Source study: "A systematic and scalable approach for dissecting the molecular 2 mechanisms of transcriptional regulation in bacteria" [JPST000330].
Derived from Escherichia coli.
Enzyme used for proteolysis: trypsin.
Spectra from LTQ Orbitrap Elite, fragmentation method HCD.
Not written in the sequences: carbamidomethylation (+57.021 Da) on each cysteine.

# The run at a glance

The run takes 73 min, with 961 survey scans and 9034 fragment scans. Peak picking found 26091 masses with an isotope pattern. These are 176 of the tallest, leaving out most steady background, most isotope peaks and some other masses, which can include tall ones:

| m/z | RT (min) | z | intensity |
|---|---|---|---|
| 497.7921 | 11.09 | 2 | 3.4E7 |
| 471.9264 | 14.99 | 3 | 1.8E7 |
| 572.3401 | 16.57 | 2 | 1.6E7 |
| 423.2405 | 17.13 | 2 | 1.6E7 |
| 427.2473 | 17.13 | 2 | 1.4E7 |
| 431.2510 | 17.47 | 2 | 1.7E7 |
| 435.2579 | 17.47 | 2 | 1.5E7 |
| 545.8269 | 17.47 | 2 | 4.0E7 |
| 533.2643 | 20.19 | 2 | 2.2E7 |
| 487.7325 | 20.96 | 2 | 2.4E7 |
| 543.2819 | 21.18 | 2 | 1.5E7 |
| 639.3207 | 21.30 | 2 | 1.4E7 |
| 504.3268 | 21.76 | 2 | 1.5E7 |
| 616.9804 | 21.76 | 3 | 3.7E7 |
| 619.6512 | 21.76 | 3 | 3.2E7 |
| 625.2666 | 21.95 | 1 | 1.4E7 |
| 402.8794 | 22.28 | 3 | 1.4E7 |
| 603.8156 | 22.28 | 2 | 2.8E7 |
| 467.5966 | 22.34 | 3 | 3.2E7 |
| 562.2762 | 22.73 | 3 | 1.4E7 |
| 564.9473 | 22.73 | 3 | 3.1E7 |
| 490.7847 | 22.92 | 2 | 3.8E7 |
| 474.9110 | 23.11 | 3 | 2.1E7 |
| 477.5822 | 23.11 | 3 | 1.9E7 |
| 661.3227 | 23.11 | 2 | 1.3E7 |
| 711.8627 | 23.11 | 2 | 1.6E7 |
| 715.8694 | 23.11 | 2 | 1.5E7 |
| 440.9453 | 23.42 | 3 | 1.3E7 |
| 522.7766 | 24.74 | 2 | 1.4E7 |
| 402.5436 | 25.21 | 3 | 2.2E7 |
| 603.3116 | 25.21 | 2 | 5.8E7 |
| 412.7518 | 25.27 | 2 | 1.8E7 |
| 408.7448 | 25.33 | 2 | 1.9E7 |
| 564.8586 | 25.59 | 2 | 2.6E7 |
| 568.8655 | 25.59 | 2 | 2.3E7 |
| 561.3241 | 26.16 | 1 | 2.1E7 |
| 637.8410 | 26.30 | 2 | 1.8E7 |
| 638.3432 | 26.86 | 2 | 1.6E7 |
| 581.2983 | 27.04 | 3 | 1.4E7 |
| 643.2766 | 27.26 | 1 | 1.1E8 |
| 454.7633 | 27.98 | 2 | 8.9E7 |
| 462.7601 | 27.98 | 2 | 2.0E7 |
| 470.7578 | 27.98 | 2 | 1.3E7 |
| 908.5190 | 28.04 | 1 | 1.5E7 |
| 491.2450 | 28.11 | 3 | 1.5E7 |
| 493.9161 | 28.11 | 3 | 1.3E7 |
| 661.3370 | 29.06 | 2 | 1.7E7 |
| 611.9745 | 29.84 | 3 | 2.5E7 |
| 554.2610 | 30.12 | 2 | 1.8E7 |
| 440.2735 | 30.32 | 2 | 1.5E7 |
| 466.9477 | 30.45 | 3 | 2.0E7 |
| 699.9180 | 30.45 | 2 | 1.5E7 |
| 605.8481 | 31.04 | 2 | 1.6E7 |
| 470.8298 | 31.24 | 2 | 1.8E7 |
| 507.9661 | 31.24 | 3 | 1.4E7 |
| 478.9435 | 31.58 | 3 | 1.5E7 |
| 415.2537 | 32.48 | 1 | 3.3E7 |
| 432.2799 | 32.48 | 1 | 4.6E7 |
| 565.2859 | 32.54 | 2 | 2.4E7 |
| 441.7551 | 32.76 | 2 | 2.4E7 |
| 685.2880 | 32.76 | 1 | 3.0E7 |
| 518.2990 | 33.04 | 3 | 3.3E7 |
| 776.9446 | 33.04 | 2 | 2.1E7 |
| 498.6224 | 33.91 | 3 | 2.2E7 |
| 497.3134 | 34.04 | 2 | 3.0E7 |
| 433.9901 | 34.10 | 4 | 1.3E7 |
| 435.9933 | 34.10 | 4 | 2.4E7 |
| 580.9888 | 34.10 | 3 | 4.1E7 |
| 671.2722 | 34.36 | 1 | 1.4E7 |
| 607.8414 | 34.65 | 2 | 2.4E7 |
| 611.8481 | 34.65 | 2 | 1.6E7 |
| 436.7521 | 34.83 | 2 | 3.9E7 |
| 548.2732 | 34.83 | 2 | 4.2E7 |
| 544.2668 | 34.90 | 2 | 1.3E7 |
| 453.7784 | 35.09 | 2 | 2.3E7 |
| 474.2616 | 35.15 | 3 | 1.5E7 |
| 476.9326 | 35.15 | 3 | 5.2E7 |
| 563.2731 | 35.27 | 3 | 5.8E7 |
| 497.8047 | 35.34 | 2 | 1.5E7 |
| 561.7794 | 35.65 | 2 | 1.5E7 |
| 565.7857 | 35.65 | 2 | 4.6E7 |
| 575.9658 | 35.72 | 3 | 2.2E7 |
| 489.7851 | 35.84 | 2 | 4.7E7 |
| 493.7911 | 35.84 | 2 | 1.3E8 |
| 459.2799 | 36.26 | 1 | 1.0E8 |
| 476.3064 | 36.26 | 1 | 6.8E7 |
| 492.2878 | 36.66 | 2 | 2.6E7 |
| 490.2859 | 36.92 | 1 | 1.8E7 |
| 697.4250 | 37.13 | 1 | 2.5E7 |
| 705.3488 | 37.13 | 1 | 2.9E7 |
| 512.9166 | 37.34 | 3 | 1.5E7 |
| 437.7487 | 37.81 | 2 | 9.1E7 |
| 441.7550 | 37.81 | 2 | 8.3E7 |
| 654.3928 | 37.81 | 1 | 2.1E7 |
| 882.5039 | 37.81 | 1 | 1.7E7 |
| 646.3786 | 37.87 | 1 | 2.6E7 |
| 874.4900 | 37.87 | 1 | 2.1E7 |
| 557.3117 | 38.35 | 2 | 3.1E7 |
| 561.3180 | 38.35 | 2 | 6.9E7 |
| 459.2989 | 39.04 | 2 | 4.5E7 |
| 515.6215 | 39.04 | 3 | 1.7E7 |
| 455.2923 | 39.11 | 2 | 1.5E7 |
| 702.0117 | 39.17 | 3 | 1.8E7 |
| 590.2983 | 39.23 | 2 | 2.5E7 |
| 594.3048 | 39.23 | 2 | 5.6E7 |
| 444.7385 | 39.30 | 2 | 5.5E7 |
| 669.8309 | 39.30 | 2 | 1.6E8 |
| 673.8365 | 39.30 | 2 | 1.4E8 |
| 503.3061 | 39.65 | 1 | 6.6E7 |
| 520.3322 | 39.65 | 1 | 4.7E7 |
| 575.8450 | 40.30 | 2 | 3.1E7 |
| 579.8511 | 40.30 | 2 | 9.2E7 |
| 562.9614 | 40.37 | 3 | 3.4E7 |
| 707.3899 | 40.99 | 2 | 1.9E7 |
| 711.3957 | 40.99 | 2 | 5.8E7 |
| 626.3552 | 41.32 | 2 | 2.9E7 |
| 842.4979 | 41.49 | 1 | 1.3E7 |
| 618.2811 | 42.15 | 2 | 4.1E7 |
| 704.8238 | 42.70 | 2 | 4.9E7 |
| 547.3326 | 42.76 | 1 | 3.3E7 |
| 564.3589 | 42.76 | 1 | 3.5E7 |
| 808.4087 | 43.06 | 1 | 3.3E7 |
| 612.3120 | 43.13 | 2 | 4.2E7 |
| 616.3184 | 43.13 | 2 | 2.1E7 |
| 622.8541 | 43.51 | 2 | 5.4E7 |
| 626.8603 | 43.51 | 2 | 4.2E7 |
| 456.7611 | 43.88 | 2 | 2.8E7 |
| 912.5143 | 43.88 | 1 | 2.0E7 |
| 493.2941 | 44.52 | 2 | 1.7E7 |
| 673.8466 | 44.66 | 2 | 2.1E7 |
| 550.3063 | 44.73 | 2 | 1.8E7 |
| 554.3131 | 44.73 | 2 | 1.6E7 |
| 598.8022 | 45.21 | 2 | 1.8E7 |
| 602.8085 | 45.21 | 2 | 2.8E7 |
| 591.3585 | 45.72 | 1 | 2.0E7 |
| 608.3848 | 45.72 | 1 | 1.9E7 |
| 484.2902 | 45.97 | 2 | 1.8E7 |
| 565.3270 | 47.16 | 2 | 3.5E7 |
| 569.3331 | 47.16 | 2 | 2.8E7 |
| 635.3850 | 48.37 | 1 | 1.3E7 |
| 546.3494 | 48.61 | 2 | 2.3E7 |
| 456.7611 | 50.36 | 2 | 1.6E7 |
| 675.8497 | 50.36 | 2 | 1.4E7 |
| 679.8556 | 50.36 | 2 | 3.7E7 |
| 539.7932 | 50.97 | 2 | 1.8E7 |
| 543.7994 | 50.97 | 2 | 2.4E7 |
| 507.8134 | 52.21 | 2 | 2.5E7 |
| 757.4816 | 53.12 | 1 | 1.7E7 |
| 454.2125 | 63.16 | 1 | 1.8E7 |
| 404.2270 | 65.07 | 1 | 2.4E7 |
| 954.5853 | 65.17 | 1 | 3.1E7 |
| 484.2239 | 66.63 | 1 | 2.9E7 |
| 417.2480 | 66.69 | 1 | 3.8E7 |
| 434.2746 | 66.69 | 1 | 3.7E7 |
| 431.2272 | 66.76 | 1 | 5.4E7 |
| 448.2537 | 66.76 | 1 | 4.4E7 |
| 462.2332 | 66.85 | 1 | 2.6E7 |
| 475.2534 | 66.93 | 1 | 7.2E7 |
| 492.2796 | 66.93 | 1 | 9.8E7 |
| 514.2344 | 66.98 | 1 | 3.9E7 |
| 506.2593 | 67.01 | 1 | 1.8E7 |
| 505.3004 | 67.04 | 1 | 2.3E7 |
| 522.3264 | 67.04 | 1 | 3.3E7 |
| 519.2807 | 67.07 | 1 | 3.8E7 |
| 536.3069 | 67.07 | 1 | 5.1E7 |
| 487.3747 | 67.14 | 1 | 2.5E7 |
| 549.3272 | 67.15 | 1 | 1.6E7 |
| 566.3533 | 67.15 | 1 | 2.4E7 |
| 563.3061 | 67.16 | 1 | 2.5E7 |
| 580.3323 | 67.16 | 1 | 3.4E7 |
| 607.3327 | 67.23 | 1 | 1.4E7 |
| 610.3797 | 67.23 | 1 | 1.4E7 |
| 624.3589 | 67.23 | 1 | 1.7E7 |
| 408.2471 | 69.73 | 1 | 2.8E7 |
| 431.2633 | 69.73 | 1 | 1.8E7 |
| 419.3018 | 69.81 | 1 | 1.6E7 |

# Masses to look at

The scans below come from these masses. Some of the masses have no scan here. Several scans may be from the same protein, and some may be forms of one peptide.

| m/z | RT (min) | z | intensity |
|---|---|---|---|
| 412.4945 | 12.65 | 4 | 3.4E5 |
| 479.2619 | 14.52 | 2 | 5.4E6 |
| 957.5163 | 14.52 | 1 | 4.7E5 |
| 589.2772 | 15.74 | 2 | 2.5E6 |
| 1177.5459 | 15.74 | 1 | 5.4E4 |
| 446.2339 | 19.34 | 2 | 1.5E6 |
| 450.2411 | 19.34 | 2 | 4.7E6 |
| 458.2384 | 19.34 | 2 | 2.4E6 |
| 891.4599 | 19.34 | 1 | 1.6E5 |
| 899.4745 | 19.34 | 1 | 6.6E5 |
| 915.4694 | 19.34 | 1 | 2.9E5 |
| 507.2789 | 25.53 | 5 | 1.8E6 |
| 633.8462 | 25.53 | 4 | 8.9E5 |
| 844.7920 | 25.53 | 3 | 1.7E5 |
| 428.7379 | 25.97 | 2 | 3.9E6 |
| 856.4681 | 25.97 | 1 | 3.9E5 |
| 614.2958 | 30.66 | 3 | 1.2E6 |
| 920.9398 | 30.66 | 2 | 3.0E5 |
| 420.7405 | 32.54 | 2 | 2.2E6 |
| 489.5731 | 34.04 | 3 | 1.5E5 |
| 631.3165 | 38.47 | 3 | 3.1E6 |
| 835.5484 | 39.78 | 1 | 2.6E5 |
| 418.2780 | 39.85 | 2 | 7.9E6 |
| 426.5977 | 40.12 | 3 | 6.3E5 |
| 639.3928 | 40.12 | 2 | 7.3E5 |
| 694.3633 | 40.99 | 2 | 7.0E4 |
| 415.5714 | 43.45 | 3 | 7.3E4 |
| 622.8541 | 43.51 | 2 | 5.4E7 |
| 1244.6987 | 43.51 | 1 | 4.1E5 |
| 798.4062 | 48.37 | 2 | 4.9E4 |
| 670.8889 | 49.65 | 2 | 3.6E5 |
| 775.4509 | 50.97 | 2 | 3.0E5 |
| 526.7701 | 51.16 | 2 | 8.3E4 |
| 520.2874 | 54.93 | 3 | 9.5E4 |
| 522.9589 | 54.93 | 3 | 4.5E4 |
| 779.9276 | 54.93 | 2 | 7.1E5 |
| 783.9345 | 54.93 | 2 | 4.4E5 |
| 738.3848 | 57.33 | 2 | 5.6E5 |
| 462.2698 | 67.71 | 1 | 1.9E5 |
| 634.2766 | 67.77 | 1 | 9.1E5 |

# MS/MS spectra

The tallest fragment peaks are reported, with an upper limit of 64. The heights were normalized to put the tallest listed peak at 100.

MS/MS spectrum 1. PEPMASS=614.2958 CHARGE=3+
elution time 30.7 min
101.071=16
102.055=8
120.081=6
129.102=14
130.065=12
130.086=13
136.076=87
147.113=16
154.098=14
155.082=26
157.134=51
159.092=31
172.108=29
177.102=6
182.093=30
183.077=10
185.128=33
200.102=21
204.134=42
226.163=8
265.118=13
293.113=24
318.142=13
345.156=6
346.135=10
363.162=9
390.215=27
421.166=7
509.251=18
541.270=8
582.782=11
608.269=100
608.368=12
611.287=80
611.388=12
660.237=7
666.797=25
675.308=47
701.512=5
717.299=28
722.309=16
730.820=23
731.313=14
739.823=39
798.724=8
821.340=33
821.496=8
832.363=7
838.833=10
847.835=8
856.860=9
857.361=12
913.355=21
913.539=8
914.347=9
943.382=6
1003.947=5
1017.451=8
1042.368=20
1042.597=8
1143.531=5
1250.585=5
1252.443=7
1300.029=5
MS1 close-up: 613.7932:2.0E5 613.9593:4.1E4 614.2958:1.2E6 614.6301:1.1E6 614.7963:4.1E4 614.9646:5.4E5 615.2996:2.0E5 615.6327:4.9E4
Assignment: QAYEQGFSQRGAQWGK - 0.99
Fragment ions: y1+ at 147.113, y2+ at 204.134, y3+ at 390.215, y9++ at 509.251, y10++ at 582.782, y11++ at 611.287, y12++ at 675.308, b2+ at 200.102, b3+ at 363.162, y1-H2O+ at 129.102, y1-NH3+ at 130.086, y12-NH3++ at 666.797, y13-NH3++ at 731.313, b2-H2O+ at 182.093, b2-NH3+ at 183.077, b3-H2O+ at 345.156, b3-NH3+ at 346.135, b6-NH3+ at 660.237, b13-H2O++ at 717.299, a1+ at 101.071, a2+ at 172.108, precursor-H2O+++ at 608.269, YE-CO internal at 265.118, YE internal at 293.113, YEQ internal at 421.166, Imm-E at 102.055, Imm-F at 120.081, Imm-Y at 136.076, Imm-W at 159.092

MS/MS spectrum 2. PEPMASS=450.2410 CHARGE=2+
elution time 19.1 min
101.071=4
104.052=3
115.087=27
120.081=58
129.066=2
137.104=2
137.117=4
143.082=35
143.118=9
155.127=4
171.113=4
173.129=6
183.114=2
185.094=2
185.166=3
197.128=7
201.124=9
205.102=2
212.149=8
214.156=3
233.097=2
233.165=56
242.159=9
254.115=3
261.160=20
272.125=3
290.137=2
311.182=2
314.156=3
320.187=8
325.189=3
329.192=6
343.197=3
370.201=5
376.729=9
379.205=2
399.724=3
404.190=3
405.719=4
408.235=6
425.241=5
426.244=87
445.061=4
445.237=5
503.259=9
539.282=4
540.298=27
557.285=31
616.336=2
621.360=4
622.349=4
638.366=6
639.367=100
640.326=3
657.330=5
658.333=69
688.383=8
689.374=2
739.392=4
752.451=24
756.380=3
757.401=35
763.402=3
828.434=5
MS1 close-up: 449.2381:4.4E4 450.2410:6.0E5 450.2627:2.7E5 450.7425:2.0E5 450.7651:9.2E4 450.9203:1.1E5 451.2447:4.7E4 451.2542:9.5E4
Assignment: AAVTMPSSK(+8) - 0.99
Fragment ions: y1+ at 155.127, y3+ at 329.192, y4+ at 426.244, y5+ at 557.285, y7+ at 757.401, y7++ at 379.205, y8+ at 828.434, b2+ at 143.082, b4+ at 343.197, y1-H2O+ at 137.117, y3-H2O+ at 311.182, y4-H2O+ at 408.235, y7-H2O+ at 739.392, y7-H2O++ at 370.201, y8-H2O++ at 405.719, b4-H2O+ at 325.189, a2+ at 115.087, a3+ at 214.156, AV-CO internal at 143.118, AV internal at 171.113, VT-CO internal at 173.129, VT-H2O internal at 183.114, PS internal at 185.094, VT internal at 201.124, TM-CO internal at 205.102, TM internal at 233.097, PSS-H2O internal at 254.115, PSS internal at 272.125, Imm-M at 104.052

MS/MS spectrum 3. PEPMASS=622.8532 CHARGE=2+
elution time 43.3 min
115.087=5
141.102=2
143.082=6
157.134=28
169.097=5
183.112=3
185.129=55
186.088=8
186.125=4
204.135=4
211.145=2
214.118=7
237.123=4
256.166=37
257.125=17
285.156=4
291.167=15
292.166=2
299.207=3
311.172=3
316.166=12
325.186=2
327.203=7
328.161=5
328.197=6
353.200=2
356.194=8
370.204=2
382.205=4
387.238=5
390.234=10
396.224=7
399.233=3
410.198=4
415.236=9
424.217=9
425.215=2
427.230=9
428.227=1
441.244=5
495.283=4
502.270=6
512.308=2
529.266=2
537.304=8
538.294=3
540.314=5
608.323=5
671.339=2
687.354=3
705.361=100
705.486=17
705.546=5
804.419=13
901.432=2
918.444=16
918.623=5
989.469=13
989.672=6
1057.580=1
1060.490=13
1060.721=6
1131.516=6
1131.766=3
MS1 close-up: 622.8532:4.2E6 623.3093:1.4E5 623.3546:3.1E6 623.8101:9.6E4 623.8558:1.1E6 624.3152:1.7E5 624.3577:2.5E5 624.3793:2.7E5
Assignment: IAAANVPAFVSGK - 0.99
Fragment ions: y2+ at 204.135, y3+ at 291.167, y4+ at 390.234, y5+ at 537.304, y7++ at 353.200, b2+ at 185.129, b3+ at 256.166, b4+ at 327.203, b5+ at 441.244, b6+ at 540.314, y2-H2O+ at 186.125, b5-NH3+ at 424.217, a2+ at 157.134, a4+ at 299.207, AAA internal at 214.118, AAN internal at 257.125, ANV internal at 285.156, NVP internal at 311.172, PAF internal at 316.166, AAAN internal at 328.161, AANV internal at 356.194, ANVP internal at 382.205, VPAF internal at 415.236, PAFVS internal at 502.270, y3+ iso1 at 292.166, b5-NH3+ iso1 at 425.215

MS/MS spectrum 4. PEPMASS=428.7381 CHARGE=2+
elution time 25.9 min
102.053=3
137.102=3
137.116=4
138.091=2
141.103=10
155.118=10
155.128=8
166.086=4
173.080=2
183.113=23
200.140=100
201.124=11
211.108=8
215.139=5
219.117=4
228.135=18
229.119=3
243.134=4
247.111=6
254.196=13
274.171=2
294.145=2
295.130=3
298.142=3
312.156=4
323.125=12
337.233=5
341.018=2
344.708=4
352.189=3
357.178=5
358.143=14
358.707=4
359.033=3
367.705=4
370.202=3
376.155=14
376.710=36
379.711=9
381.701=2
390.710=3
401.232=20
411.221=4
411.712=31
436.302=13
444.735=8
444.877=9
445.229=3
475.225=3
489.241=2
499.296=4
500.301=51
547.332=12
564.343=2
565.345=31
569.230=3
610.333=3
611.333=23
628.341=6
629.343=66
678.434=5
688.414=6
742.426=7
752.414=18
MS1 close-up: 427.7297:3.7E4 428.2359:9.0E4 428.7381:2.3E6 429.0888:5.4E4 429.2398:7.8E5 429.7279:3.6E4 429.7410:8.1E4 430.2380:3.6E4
Assignment: NLEVM(ox)VK(+8) - 0.99
Fragment ions: y1+ at 155.128, y2+ at 254.196, y3+ at 401.232, y4+ at 500.301, y5+ at 629.343, y6+ at 742.426, b2+ at 228.135, b3+ at 357.178, y1-H2O+ at 137.116, y3-CH4SO+ at 337.233, y4-CH4SO+ at 436.302, y5-CH4SO+ at 565.345, y5-H2O+ at 611.333, y6-CH4SO+ at 678.434, b2-NH3+ at 211.108, a2+ at 200.140, EV-CO internal at 201.124, LE-CO internal at 215.139, VM(ox)-CO internal at 219.117, EV internal at 229.119, LE internal at 243.134, VM(ox) internal at 247.111, EVM(ox)-H2O internal at 358.143, EVM(ox) internal at 376.155, EVM(ox)V internal at 475.225, LEVM(ox) internal at 489.241, Imm-E at 102.053

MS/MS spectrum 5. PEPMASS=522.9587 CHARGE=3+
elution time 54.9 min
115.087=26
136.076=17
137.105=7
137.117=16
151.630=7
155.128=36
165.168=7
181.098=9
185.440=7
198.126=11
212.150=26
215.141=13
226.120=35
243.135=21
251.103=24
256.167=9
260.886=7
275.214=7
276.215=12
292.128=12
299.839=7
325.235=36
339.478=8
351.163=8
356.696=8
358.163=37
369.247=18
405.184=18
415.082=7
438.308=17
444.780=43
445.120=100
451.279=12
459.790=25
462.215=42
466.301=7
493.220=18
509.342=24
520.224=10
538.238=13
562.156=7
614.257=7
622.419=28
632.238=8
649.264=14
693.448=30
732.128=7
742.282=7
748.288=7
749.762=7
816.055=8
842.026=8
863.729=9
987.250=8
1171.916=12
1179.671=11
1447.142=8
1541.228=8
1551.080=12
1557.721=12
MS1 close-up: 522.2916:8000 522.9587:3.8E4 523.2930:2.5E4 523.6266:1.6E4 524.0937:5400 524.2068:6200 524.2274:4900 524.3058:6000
Assignment: IEDYQPQALAILGK(+8) - 0.99
Fragment ions: y1+ at 155.128, y2+ at 212.150, y3+ at 325.235, y4+ at 438.308, y5+ at 509.342, y6+ at 622.419, y7+ at 693.448, y9++ at 459.790, b2+ at 243.135, b3+ at 358.163, b5+ at 649.264, y1-H2O+ at 137.117, y9-NH3++ at 451.279, b5-NH3+ at 632.238, a2+ at 215.141, ALAI internal at 369.247, Imm-Y at 136.076

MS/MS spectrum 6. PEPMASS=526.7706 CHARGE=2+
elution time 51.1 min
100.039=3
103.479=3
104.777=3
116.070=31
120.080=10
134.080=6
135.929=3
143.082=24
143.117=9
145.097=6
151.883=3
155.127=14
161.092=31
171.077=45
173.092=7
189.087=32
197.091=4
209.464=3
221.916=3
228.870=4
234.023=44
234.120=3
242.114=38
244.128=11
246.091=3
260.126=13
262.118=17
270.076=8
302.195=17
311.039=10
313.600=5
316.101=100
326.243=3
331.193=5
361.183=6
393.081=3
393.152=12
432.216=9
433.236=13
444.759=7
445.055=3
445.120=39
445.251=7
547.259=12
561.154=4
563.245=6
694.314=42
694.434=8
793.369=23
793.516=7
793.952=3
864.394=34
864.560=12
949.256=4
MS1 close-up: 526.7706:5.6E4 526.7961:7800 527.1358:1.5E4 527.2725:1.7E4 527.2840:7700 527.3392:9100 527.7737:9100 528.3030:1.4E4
Assignment: STAVFNMFK(+8) - 0.99
Fragment ions: y1+ at 155.127, y2+ at 302.195, y3+ at 433.236, b2+ at 189.087, b3+ at 260.126, b2-H2O+ at 171.077, b3-H2O+ at 242.114, a2+ at 161.092, VFN internal at 361.183, Imm-F at 120.080

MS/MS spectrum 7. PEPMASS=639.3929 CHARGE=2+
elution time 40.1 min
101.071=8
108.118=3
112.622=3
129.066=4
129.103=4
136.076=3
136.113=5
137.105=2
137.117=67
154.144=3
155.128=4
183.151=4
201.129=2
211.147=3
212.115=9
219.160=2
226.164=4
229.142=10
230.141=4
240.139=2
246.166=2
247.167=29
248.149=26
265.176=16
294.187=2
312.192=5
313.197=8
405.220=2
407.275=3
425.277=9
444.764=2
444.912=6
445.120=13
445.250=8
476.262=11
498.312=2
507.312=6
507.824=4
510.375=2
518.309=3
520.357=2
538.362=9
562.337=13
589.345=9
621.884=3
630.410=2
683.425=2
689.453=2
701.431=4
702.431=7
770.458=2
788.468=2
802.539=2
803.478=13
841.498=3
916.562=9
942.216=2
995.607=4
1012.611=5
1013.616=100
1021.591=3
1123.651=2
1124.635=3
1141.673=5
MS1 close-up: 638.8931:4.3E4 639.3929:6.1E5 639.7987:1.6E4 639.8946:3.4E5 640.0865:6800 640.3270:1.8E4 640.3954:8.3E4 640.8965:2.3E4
Assignment: K(+8)QPLTLLYSAK(+8) - 0.99
Fragment ions: y1+ at 155.128, y2+ at 226.164, y3+ at 313.197, y4+ at 476.262, y5+ at 589.345, y6+ at 702.431, y7+ at 803.478, y8+ at 916.562, y9+ at 1013.616, y9++ at 507.312, y10+ at 1141.673, b2+ at 265.176, b6+ at 689.453, b7+ at 802.539, b10+ at 1123.651, b10++ at 562.337, y1-H2O+ at 137.117, y9-H2O+ at 995.607, y9-H2O++ at 498.312, y10-NH3+ at 1124.635, b2-H2O+ at 247.167, b2-NH3+ at 248.149, b9-NH3++ at 518.309, PL-CO internal at 183.151, PL internal at 211.147, PLT-H2O internal at 294.187, PLT internal at 312.192, PLTL internal at 425.277, PLTLL internal at 538.362, PLTLLY internal at 701.431, Imm-Q at 101.071, Imm-Y at 136.076

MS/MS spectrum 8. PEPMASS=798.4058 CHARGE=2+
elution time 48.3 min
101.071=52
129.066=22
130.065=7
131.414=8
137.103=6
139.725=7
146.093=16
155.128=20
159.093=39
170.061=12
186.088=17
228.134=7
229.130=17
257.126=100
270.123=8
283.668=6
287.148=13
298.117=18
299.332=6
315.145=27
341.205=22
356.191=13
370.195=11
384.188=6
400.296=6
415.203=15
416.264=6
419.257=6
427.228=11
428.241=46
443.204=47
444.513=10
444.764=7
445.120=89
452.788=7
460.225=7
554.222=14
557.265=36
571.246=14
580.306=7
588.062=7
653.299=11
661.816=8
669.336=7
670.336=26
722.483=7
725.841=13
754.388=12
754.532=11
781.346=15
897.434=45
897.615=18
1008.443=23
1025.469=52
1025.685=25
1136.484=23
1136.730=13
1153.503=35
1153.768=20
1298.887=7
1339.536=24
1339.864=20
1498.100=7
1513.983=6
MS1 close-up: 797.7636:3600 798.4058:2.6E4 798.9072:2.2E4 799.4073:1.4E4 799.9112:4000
Assignment: AGQWQQVQLESWK(+8) - 0.99
Fragment ions: y1+ at 155.128, y2+ at 341.205, y3+ at 428.241, y4+ at 557.265, y10++ at 670.336, b2+ at 129.066, b3+ at 257.126, b4+ at 443.204, b5+ at 571.246, y10-NH3++ at 661.816, y12-NH3++ at 754.388, b5-NH3+ at 554.222, b7-NH3+ at 781.346, a2+ at 101.071, a3+ at 229.130, a4+ at 415.203, GQ internal at 186.088, QV internal at 228.134, QW-CO internal at 287.148, QW internal at 315.145, QQV internal at 356.191, Imm-W at 159.093

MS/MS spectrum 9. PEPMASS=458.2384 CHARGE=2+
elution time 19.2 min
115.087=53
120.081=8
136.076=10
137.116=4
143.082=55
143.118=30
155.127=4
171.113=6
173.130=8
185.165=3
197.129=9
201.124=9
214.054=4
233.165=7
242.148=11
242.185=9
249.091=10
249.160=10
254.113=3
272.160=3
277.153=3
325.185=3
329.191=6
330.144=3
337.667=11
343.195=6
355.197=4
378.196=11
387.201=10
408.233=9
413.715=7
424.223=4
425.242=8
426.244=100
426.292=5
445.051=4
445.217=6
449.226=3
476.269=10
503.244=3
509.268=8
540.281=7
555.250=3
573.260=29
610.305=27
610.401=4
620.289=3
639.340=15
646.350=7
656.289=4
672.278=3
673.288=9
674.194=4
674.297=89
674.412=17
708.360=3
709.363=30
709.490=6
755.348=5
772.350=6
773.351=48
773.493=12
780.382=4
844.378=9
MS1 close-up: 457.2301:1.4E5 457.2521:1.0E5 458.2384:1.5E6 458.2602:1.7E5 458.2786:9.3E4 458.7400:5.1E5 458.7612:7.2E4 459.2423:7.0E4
Compared with scan 2, the neutral mass is about 15.99 Da heavier. Recurring here: scan 2's b2+, b4+, y1+, y3+ and y4+. Moved by the same mass, divided by the ion's charge: scan 2's y7++ to 387.201.
Assignment: AAVTM(ox)PSSK(+8) - 0.99
Fragment ions: y1+ at 155.127, y3+ at 329.191, y4+ at 426.244, y6++ at 337.667, y7++ at 387.201, b2+ at 143.082, b3+ at 242.148, b4+ at 343.195, y1-H2O+ at 137.116, y4-H2O+ at 408.233, y7-CH4SO++ at 355.197, y7-H2O++ at 378.196, y8-H2O++ at 413.715, b4-H2O+ at 325.185, a2+ at 115.087, precursor-H2O++ at 449.226, AV-CO internal at 143.118, AV internal at 171.113, VT-CO internal at 173.130, VT internal at 201.124, TM(ox) internal at 249.091, AVT internal at 272.160, VTM(ox)P internal at 445.217

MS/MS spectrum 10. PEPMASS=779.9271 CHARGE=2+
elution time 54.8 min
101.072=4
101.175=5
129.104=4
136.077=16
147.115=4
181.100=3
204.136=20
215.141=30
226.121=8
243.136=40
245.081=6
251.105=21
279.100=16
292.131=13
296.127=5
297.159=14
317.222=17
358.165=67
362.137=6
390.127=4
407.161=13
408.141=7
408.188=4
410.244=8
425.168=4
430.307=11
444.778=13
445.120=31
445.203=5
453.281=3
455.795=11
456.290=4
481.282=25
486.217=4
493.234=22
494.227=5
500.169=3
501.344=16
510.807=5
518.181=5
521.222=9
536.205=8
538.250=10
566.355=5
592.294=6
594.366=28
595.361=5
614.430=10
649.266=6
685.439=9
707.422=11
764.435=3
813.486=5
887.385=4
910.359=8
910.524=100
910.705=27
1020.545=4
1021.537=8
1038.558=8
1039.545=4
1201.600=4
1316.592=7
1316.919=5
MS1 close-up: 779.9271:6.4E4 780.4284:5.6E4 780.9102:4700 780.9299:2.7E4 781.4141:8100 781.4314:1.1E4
Against scan 5, this peptide measures about 8.01 Da lighter. Recurring here: scan 5's b2+ and b3+. Shifted by that mass: scan 5's y1+ to 147.115, y2+ to 204.136, y3+ to 317.222.
Assignment: IEDYQPQALAILGK - 0.99
Fragment ions: y1+ at 147.115, y2+ at 204.136, y3+ at 317.222, y4+ at 430.307, y5+ at 501.344, y6+ at 614.430, y9++ at 455.795, b2+ at 243.136, b3+ at 358.165, y1-H2O+ at 129.104, a2+ at 215.141, PQA internal at 297.159, EDY-H2O internal at 390.127, DYQ internal at 407.161, EDY internal at 408.141, PQAL internal at 410.244, PQALA internal at 481.282, EDYQ internal at 536.205, PQALAI internal at 594.366, Imm-Q at 101.072, Imm-Y at 136.077, y9++ iso1 at 456.290, PQALAI internal iso1 at 595.361

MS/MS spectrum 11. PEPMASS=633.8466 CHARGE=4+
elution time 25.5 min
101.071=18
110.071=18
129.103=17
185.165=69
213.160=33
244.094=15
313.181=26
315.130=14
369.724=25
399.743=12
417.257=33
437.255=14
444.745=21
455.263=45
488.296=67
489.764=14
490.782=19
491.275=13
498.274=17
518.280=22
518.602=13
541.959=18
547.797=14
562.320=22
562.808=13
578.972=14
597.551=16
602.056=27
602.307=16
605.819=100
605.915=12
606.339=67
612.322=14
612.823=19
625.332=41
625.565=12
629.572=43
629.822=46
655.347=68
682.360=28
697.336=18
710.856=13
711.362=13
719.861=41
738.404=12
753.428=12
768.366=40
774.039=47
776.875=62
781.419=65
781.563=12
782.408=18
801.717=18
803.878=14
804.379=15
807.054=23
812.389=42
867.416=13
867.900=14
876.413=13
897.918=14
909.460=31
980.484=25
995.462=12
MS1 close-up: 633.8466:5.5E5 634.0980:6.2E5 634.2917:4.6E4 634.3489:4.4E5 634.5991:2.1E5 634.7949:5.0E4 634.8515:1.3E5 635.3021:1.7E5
Assignment: LVDRPTVQANEVSKQELHAGGRK - 0.99
Fragment ions: y4+ at 417.257, y5+ at 488.296, y6++ at 313.181, y7++ at 369.724, y9++ at 498.274, y10++ at 562.320, y12+++ at 437.255, y14+++ at 518.280, y15+++ at 541.959, b2+ at 213.160, b8++ at 455.263, b9++ at 490.782, b10++ at 547.797, b11++ at 612.322, b18+++ at 682.360, y1-H2O+ at 129.103, y9-NH3++ at 489.764, a2+ at 185.165, NE internal at 244.094, ANE internal at 315.130, Imm-Q at 101.071, Imm-H at 110.071, b9++ iso1 at 491.275, b11++ iso1 at 612.823

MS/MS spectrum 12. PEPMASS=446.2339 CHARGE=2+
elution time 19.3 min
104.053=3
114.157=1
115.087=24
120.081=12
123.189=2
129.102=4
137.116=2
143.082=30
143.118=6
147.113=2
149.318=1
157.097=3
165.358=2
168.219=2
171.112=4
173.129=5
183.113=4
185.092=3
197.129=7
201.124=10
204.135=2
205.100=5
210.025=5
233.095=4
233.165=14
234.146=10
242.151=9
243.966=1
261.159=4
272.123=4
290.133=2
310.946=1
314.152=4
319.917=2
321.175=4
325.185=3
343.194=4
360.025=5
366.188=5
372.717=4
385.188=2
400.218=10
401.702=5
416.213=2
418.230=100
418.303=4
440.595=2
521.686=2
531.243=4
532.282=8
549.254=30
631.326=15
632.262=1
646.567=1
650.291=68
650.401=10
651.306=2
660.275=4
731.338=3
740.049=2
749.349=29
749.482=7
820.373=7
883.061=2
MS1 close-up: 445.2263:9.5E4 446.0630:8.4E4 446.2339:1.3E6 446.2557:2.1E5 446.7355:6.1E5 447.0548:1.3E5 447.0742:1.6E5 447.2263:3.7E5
Against scan 2, this peptide measures about 8.01 Da lighter. Shared peaks include scan 2's b2+ and b4+. Shifted by that mass: that scan's y1+ to 147.113, y3+ to 321.175, y4+ to 418.230.
Assignment: AAVTMPSSK - 0.99
Fragment ions: y1+ at 147.113, y2+ at 234.146, y3+ at 321.175, y4+ at 418.230, b2+ at 143.082, b3+ at 242.151, b4+ at 343.194, y1-H2O+ at 129.102, y4-H2O+ at 400.218, y7-H2O++ at 366.188, y8-H2O++ at 401.702, b4-H2O+ at 325.185, a2+ at 115.087, AV-CO internal at 143.118, PS-CO internal at 157.097, AV internal at 171.112, VT-CO internal at 173.129, VT-H2O internal at 183.113, PS internal at 185.092, VT internal at 201.124, TM-CO internal at 205.100, TM internal at 233.095, PSS internal at 272.123, Imm-M at 104.053

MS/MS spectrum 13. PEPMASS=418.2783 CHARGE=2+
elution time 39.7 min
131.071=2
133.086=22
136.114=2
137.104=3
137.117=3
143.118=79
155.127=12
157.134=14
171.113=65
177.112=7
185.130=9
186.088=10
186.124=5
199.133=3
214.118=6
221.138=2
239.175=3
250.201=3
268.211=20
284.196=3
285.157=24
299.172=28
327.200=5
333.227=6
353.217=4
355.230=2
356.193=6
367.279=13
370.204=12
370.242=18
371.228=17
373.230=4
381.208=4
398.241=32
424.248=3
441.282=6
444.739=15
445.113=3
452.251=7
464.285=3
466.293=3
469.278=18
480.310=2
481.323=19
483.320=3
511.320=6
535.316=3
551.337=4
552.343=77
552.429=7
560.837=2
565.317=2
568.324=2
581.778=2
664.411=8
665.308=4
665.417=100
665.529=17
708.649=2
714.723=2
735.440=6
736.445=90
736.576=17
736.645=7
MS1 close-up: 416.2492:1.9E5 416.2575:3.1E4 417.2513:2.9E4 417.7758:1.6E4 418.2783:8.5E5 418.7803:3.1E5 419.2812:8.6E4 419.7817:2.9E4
Assignment: VAIANVLK(+8) - 0.99
Fragment ions: y1+ at 155.127, y2+ at 268.211, y3+ at 367.279, y4+ at 481.323, y6++ at 333.227, b2+ at 171.113, b3+ at 284.196, b4+ at 355.230, b5+ at 469.278, y1-H2O+ at 137.117, y2-H2O+ at 250.201, b5-NH3+ at 452.251, b7-NH3+ at 664.411, a2+ at 143.118, a5+ at 441.282, AI-CO internal at 157.134, AI internal at 185.130, AN internal at 186.088, NV-CO internal at 186.124, NV internal at 214.118, ANV internal at 285.157, IAN internal at 299.172, NVL internal at 327.200, AIAN internal at 370.204, IANV internal at 398.241

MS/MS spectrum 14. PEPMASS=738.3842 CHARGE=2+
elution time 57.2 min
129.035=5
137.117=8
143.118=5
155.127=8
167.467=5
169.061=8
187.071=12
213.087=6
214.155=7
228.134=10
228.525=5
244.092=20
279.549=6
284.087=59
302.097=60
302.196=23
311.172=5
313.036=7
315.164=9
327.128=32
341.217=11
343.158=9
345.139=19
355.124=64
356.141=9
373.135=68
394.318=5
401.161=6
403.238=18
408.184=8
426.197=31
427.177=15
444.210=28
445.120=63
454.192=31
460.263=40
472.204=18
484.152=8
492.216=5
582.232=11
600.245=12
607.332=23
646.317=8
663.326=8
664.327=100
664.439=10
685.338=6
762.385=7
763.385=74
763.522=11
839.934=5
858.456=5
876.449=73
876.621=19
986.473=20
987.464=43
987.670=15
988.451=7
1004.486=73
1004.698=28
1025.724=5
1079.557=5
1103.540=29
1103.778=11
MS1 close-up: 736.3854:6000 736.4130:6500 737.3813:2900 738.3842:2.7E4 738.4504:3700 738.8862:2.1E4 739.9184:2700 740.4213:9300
Assignment: EGDAVQLVGFGTFK(+8) - 0.99
Fragment ions: y1+ at 155.127, y2+ at 302.196, y3+ at 403.238, y4+ at 460.263, y5+ at 607.332, b2+ at 187.071, b3+ at 302.097, b4+ at 373.135, b5+ at 472.204, y1-H2O+ at 137.117, b2-H2O+ at 169.061, b3-H2O+ at 284.087, b4-H2O+ at 355.124, b5-H2O+ at 454.192, a4+ at 345.139, a5+ at 444.210, GDA internal at 244.092, VQL internal at 341.217, GDAV internal at 343.158

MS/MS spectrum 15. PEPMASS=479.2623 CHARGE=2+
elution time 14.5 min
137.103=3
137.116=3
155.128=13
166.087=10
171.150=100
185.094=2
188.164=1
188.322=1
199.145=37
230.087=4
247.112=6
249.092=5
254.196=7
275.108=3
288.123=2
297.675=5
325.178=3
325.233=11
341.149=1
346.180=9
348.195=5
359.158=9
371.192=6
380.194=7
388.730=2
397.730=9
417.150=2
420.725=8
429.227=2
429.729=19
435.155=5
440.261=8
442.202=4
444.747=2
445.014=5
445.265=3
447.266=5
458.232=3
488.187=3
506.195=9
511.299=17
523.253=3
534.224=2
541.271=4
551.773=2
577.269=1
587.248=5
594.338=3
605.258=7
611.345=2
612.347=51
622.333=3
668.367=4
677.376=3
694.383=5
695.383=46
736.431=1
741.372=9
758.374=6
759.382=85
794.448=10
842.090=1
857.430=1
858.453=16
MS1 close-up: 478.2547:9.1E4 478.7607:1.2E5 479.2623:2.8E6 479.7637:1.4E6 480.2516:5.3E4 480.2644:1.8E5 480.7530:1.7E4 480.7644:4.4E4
Assignment: VVM(ox)TADAVK(+8) - 0.99
Fragment ions: y1+ at 155.128, y2+ at 254.196, y3+ at 325.233, y4+ at 440.261, y5+ at 511.299, y6+ at 612.347, y7+ at 759.382, y7++ at 380.194, y8+ at 858.453, y8++ at 429.729, b2+ at 199.145, b3+ at 346.180, y1-H2O+ at 137.116, y6-H2O+ at 594.338, y6-H2O++ at 297.675, y7-CH4SO+ at 695.383, y7-H2O+ at 741.372, y7-CH4SO++ at 348.195, y7-H2O++ at 371.192, y8-CH4SO+ at 794.448, y8-CH4SO++ at 397.730, y8-H2O++ at 420.725, a2+ at 171.150, precursor-CH4SO++ at 447.266, VM(ox) internal at 247.112, M(ox)T internal at 249.092, TAD internal at 288.123, TADA internal at 359.158, M(ox)TAD internal at 435.155

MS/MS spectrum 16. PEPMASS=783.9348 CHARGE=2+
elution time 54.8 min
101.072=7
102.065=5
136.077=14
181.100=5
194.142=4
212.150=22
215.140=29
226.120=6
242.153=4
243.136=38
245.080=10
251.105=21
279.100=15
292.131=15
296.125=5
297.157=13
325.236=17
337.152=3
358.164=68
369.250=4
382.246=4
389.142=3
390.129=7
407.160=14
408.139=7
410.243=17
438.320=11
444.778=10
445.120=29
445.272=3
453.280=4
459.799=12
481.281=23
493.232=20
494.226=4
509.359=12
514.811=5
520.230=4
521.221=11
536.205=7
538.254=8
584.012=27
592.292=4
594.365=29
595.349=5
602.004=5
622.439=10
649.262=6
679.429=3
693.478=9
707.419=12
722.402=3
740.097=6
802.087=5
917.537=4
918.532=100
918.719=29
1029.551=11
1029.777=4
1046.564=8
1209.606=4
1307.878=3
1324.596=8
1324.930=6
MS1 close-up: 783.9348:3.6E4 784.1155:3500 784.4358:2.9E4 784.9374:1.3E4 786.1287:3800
Same neutral mass as scan 5, at another charge and at about the same time. Shared peaks include that scan's b2+, b3+, y2+, y3+, y4+ and y9++.
Assignment: IEDYQPQALAILGK(+8) - 0.99
Fragment ions: y2+ at 212.150, y3+ at 325.236, y4+ at 438.320, y5+ at 509.359, y6+ at 622.439, y7+ at 693.478, y9++ at 459.799, b2+ at 243.136, b3+ at 358.164, b4+ at 521.221, y2-H2O+ at 194.142, a2+ at 215.140, a4+ at 493.232, PQA internal at 297.157, ALAI internal at 369.250, EDY-H2O internal at 390.129, DYQ internal at 407.160, EDY internal at 408.139, PQAL internal at 410.243, PQALA internal at 481.281, EDYQ internal at 536.205, PQALAI internal at 594.365, Imm-Q at 101.072, Imm-Y at 136.077

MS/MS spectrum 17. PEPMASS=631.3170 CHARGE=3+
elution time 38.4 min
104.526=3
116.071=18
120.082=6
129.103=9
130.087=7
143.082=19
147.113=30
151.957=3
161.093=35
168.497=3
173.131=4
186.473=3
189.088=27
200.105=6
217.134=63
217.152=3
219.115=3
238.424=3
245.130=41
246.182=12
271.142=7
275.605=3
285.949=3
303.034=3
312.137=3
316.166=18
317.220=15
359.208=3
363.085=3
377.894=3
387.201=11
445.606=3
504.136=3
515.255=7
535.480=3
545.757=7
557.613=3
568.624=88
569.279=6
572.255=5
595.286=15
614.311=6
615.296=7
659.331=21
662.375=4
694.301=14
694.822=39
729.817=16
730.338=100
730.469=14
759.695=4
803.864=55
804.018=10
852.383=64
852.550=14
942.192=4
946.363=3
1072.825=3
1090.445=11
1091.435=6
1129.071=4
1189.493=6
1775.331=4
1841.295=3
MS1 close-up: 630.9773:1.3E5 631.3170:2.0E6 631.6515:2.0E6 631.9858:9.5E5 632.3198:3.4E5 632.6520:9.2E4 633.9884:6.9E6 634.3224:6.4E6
Assignment: STPFAAQVAAERCADAVK - 0.90
Fragment ions: y1+ at 147.113, y2+ at 246.182, y3+ at 317.220, y10++ at 545.757, y12++ at 659.331, y16+++ at 568.624, b2+ at 189.088, y1-H2O+ at 129.103, y1-NH3+ at 130.087, a2+ at 161.093, Imm-F at 120.082

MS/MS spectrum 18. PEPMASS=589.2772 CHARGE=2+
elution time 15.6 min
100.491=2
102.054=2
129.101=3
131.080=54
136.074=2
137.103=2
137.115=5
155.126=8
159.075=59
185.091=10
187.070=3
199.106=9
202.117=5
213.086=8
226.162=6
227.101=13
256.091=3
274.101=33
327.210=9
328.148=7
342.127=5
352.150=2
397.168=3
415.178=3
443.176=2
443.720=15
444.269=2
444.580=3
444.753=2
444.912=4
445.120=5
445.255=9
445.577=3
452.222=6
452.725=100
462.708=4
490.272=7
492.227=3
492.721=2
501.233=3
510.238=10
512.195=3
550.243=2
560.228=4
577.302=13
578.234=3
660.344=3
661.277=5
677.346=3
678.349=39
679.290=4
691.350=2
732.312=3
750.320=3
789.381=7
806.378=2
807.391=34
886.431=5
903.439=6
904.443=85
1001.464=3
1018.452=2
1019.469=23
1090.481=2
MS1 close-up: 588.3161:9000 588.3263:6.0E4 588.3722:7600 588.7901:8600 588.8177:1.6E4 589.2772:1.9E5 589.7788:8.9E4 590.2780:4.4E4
Assignment: SADPETSYTAK(+8) - 0.99
Fragment ions: y1+ at 155.126, y2+ at 226.162, y3+ at 327.210, y4+ at 490.272, y5+ at 577.302, y6+ at 678.349, y7+ at 807.391, y8+ at 904.443, y8++ at 452.725, y9+ at 1019.469, y9++ at 510.238, b2+ at 159.075, b3+ at 274.101, y1-H2O+ at 137.115, y6-H2O+ at 660.344, y7-H2O+ at 789.381, y8-H2O+ at 886.431, y8-H2O++ at 443.720, y9-H2O+ at 1001.464, y9-H2O++ at 501.233, b3-H2O+ at 256.091, a2+ at 131.080, DP-CO internal at 185.091, AD internal at 187.070, PE-CO internal at 199.106, DP internal at 213.086, PE internal at 227.101, PET internal at 328.148, DPE internal at 342.127, TSY internal at 352.150, PETS internal at 415.178, DPET internal at 443.176, PETSY internal at 578.234, PETSYT internal at 679.290, Imm-E at 102.054, Imm-Y at 136.074

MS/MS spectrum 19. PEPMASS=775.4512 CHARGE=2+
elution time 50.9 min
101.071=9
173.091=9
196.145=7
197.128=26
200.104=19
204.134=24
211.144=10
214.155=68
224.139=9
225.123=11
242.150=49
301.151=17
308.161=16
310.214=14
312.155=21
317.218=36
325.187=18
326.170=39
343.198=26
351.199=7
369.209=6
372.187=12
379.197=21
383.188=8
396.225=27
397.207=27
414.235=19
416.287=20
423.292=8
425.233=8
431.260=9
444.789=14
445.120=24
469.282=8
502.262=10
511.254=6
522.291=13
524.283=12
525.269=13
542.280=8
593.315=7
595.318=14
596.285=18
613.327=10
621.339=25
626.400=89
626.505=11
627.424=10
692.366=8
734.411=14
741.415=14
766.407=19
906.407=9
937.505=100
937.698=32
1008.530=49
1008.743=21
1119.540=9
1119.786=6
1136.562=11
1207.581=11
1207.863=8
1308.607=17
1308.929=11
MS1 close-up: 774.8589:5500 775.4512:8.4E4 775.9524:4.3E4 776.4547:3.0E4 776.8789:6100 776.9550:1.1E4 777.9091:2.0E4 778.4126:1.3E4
Assignment: QLTAQAPVDPIVLGK - 0.99
Fragment ions: y2+ at 204.134, y3+ at 317.218, y4+ at 416.287, b2+ at 242.150, b3+ at 343.198, b4+ at 414.235, b6+ at 613.327, b2-H2O+ at 224.139, b2-NH3+ at 225.123, b3-H2O+ at 325.187, b3-NH3+ at 326.170, b4-H2O+ at 396.225, b4-NH3+ at 397.207, b5-H2O+ at 524.283, b5-NH3+ at 525.269, b6-H2O+ at 595.318, b7-H2O+ at 692.366, a1+ at 101.071, a2+ at 214.155, TA internal at 173.091, PV internal at 197.128, AQ internal at 200.104, PI internal at 211.144, TAQ internal at 301.151, PIV internal at 310.214, PVD internal at 312.155, TAQA internal at 372.187, APVD internal at 383.188, PIVL internal at 423.292, VDPI internal at 425.233, PVDPI internal at 522.291

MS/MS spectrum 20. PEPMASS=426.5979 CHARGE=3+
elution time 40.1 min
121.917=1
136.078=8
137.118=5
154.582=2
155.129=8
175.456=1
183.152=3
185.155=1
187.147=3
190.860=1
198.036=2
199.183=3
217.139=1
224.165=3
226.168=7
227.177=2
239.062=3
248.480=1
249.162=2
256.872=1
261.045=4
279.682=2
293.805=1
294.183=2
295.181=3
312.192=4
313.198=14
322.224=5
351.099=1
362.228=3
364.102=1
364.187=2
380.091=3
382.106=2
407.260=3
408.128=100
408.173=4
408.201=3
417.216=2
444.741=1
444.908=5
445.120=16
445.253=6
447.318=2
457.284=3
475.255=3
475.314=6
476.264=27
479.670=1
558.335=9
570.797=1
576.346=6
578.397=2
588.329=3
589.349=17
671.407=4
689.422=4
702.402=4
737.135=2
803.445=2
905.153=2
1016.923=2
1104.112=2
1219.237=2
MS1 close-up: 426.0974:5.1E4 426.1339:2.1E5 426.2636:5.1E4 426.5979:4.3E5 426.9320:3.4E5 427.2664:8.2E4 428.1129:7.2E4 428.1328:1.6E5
Same neutral mass as scan 7, at another charge and at about the same time. The peaks in common include that scan's y1+, y2+, y3+, y4+ and y5+.
Assignment: K(+8)QPLTLLYSAK(+8) - 0.99
Fragment ions: y1+ at 155.129, y2+ at 226.168, y3+ at 313.198, y4+ at 476.264, y5+ at 589.349, y5++ at 295.181, y6+ at 702.402, y7+ at 803.445, b3+ at 362.228, b4+ at 475.314, b5+ at 576.346, b6+ at 689.422, y1-H2O+ at 137.118, b4-H2O+ at 457.284, b5-H2O+ at 558.335, b5-H2O++ at 279.682, b6-H2O+ at 671.407, a4+ at 447.318, PLT-H2O internal at 294.183, PLT internal at 312.192, LYS internal at 364.187, Imm-Y at 136.078

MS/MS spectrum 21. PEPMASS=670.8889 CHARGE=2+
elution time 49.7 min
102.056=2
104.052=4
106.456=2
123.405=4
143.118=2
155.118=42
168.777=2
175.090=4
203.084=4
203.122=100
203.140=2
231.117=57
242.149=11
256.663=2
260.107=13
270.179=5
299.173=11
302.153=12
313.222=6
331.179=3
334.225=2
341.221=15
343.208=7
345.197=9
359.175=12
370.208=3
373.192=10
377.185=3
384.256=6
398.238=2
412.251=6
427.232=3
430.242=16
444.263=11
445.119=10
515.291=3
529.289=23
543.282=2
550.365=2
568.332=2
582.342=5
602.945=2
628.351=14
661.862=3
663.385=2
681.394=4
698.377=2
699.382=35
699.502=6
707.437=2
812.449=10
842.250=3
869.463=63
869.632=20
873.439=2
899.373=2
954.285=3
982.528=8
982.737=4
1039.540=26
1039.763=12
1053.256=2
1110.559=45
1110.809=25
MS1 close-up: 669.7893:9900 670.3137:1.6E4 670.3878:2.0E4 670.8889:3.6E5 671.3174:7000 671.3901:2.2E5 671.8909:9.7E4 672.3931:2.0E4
Assignment: VMAGLGIAVVSTSK(+8) - 0.99
Fragment ions: y3+ at 343.208, y4+ at 430.242, b2+ at 231.117, b3+ at 302.153, b4+ at 359.175, b6+ at 529.289, y7-H2O+ at 681.394, y8-NH3++ at 398.238, a2+ at 203.122, a4+ at 331.179, AGL internal at 242.149, MAG internal at 260.107, AVV internal at 270.179, AGLG internal at 299.173, GLGI internal at 341.221, MAGL internal at 373.192, Imm-M at 104.052

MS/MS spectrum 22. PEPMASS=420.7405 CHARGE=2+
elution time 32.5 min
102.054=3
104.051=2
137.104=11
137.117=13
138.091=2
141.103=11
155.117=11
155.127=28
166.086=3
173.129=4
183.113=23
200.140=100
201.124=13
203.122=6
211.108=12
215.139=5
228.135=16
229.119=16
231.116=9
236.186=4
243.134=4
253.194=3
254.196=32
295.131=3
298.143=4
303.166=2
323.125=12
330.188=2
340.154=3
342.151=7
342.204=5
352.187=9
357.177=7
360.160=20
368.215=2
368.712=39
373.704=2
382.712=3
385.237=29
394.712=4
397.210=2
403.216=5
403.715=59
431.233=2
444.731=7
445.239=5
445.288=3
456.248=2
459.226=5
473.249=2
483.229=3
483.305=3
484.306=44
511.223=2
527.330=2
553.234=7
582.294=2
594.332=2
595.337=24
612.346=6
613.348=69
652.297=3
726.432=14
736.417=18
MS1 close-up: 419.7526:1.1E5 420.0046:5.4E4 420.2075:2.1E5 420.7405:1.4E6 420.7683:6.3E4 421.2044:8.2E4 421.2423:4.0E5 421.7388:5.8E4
Against scan 4, the neutral mass is about 16.00 Da lighter. The peaks in common include that scan's b2+, b3+, y1+ and y2+. Moved by the same mass: that scan's y3+ to 385.237, y4+ to 484.306, y5+ to 613.348, y6+ to 726.432.
Assignment: NLEVMVK(+8) - 0.99
Fragment ions: y1+ at 155.127, y2+ at 254.196, y3+ at 385.237, y4+ at 484.306, y5+ at 613.348, y6+ at 726.432, b2+ at 228.135, b3+ at 357.177, b4+ at 456.248, y1-H2O+ at 137.117, y2-H2O+ at 236.186, y3-NH3+ at 368.215, y5-H2O+ at 595.337, b2-NH3+ at 211.108, b3-NH3+ at 340.154, a2+ at 200.140, EV-CO internal at 201.124, VM-CO internal at 203.122, LE-CO internal at 215.139, EV internal at 229.119, VM internal at 231.116, LE internal at 243.134, VMV internal at 330.188, EVM-H2O internal at 342.151, LEV internal at 342.204, EVM internal at 360.160, EVMV internal at 459.226, LEVM internal at 473.249, Imm-E at 102.054, Imm-M at 104.051

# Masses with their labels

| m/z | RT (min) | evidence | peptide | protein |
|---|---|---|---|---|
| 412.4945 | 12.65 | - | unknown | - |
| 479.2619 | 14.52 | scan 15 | VVM(ox)TADAVK(+8) | rplD |
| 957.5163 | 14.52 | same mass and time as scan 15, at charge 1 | VVM(ox)TADAVK(+8) | rplD |
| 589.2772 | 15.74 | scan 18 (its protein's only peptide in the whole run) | SADPETSYTAK(+8) | hisI (rests on one peptide) |
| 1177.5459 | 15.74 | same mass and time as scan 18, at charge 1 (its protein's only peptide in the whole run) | SADPETSYTAK(+8) | hisI (rests on one peptide) |
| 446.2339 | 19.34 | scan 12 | AAVTMPSSK | rpsH |
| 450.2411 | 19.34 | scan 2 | AAVTMPSSK(+8) | rpsH |
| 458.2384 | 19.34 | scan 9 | AAVTM(ox)PSSK(+8) | rpsH |
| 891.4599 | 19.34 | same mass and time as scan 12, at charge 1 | AAVTMPSSK | rpsH |
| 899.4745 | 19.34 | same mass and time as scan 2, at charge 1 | AAVTMPSSK(+8) | rpsH |
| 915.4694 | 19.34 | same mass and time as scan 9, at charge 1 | AAVTM(ox)PSSK(+8) | rpsH |
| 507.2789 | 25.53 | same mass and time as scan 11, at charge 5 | LVDRPTVQANEVSKQELHAGGRK | mug |
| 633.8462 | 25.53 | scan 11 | LVDRPTVQANEVSKQELHAGGRK | mug |
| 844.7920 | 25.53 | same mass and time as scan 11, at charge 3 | LVDRPTVQANEVSKQELHAGGRK | mug |
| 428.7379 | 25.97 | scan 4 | NLEVM(ox)VK(+8) | rpsK |
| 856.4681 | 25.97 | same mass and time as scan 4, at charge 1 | NLEVM(ox)VK(+8) | rpsK |
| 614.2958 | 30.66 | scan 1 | QAYEQGFSQRGAQWGK | mug |
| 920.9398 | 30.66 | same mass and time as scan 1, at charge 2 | QAYEQGFSQRGAQWGK | mug |
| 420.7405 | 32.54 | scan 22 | NLEVMVK(+8) | rpsK |
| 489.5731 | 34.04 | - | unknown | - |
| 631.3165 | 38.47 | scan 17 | STPFAAQVAAERCADAVK | rpsK |
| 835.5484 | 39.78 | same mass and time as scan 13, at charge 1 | VAIANVLK(+8) | rpsH |
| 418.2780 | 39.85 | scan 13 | VAIANVLK(+8) | rpsH |
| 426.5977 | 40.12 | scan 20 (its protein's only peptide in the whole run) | K(+8)QPLTLLYSAK(+8) | yeaO (rests on one peptide) |
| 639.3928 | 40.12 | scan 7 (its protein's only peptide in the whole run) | K(+8)QPLTLLYSAK(+8) | yeaO (rests on one peptide) |
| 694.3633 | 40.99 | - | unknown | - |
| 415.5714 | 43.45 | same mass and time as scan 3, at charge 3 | IAAANVPAFVSGK | hupA |
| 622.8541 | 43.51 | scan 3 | IAAANVPAFVSGK | hupA |
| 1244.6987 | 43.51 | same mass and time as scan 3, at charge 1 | IAAANVPAFVSGK | hupA |
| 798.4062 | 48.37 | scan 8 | AGQWQQVQLESWK(+8) | rimM |
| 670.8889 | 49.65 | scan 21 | VMAGLGIAVVSTSK(+8) | rpsH |
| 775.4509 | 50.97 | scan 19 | QLTAQAPVDPIVLGK | rimM |
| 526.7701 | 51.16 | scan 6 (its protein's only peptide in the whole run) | STAVFNMFK(+8) | yciN (rests on one peptide) |
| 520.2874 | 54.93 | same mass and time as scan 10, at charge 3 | IEDYQPQALAILGK | mug |
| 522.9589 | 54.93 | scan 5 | IEDYQPQALAILGK(+8) | mug |
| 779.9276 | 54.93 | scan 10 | IEDYQPQALAILGK | mug |
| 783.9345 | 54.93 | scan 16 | IEDYQPQALAILGK(+8) | mug |
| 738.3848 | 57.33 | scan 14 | EGDAVQLVGFGTFK(+8) | hupA |
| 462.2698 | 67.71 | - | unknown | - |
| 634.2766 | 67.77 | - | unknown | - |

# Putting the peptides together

- Scans 1, 5, 10, 11 and 16: 3 peptides of G/U mismatch-specific DNA glycosylase (mug, P0A9H1). These scans cover residues 69-91 and 96-125 of its 168 residues.
- Scans 2, 9, 12, 13 and 21: 3 peptides of Small ribosomal subunit protein uS8 (rpsH, P0A7W9). These scans cover residues 23-31, 34-41 and 95-108 of its 130 residues.
- Scans 3 and 14: 2 peptides of DNA-binding protein HU-alpha (hupA, P0ACF2). These scans cover residues 38-51 and 71-83 of its 90 residues.
- Scans 4, 17 and 22: 2 peptides of Small ribosomal subunit protein uS11 (rpsK, P0A7S1). These scans cover residues 58-75 and 81-87 of its 129 residues.
- Scans 8 and 19: 2 peptides of Ribosome maturation factor RimM (rimM, P0A7X8). These scans cover residues 4-18 and 52-64 of its 182 residues.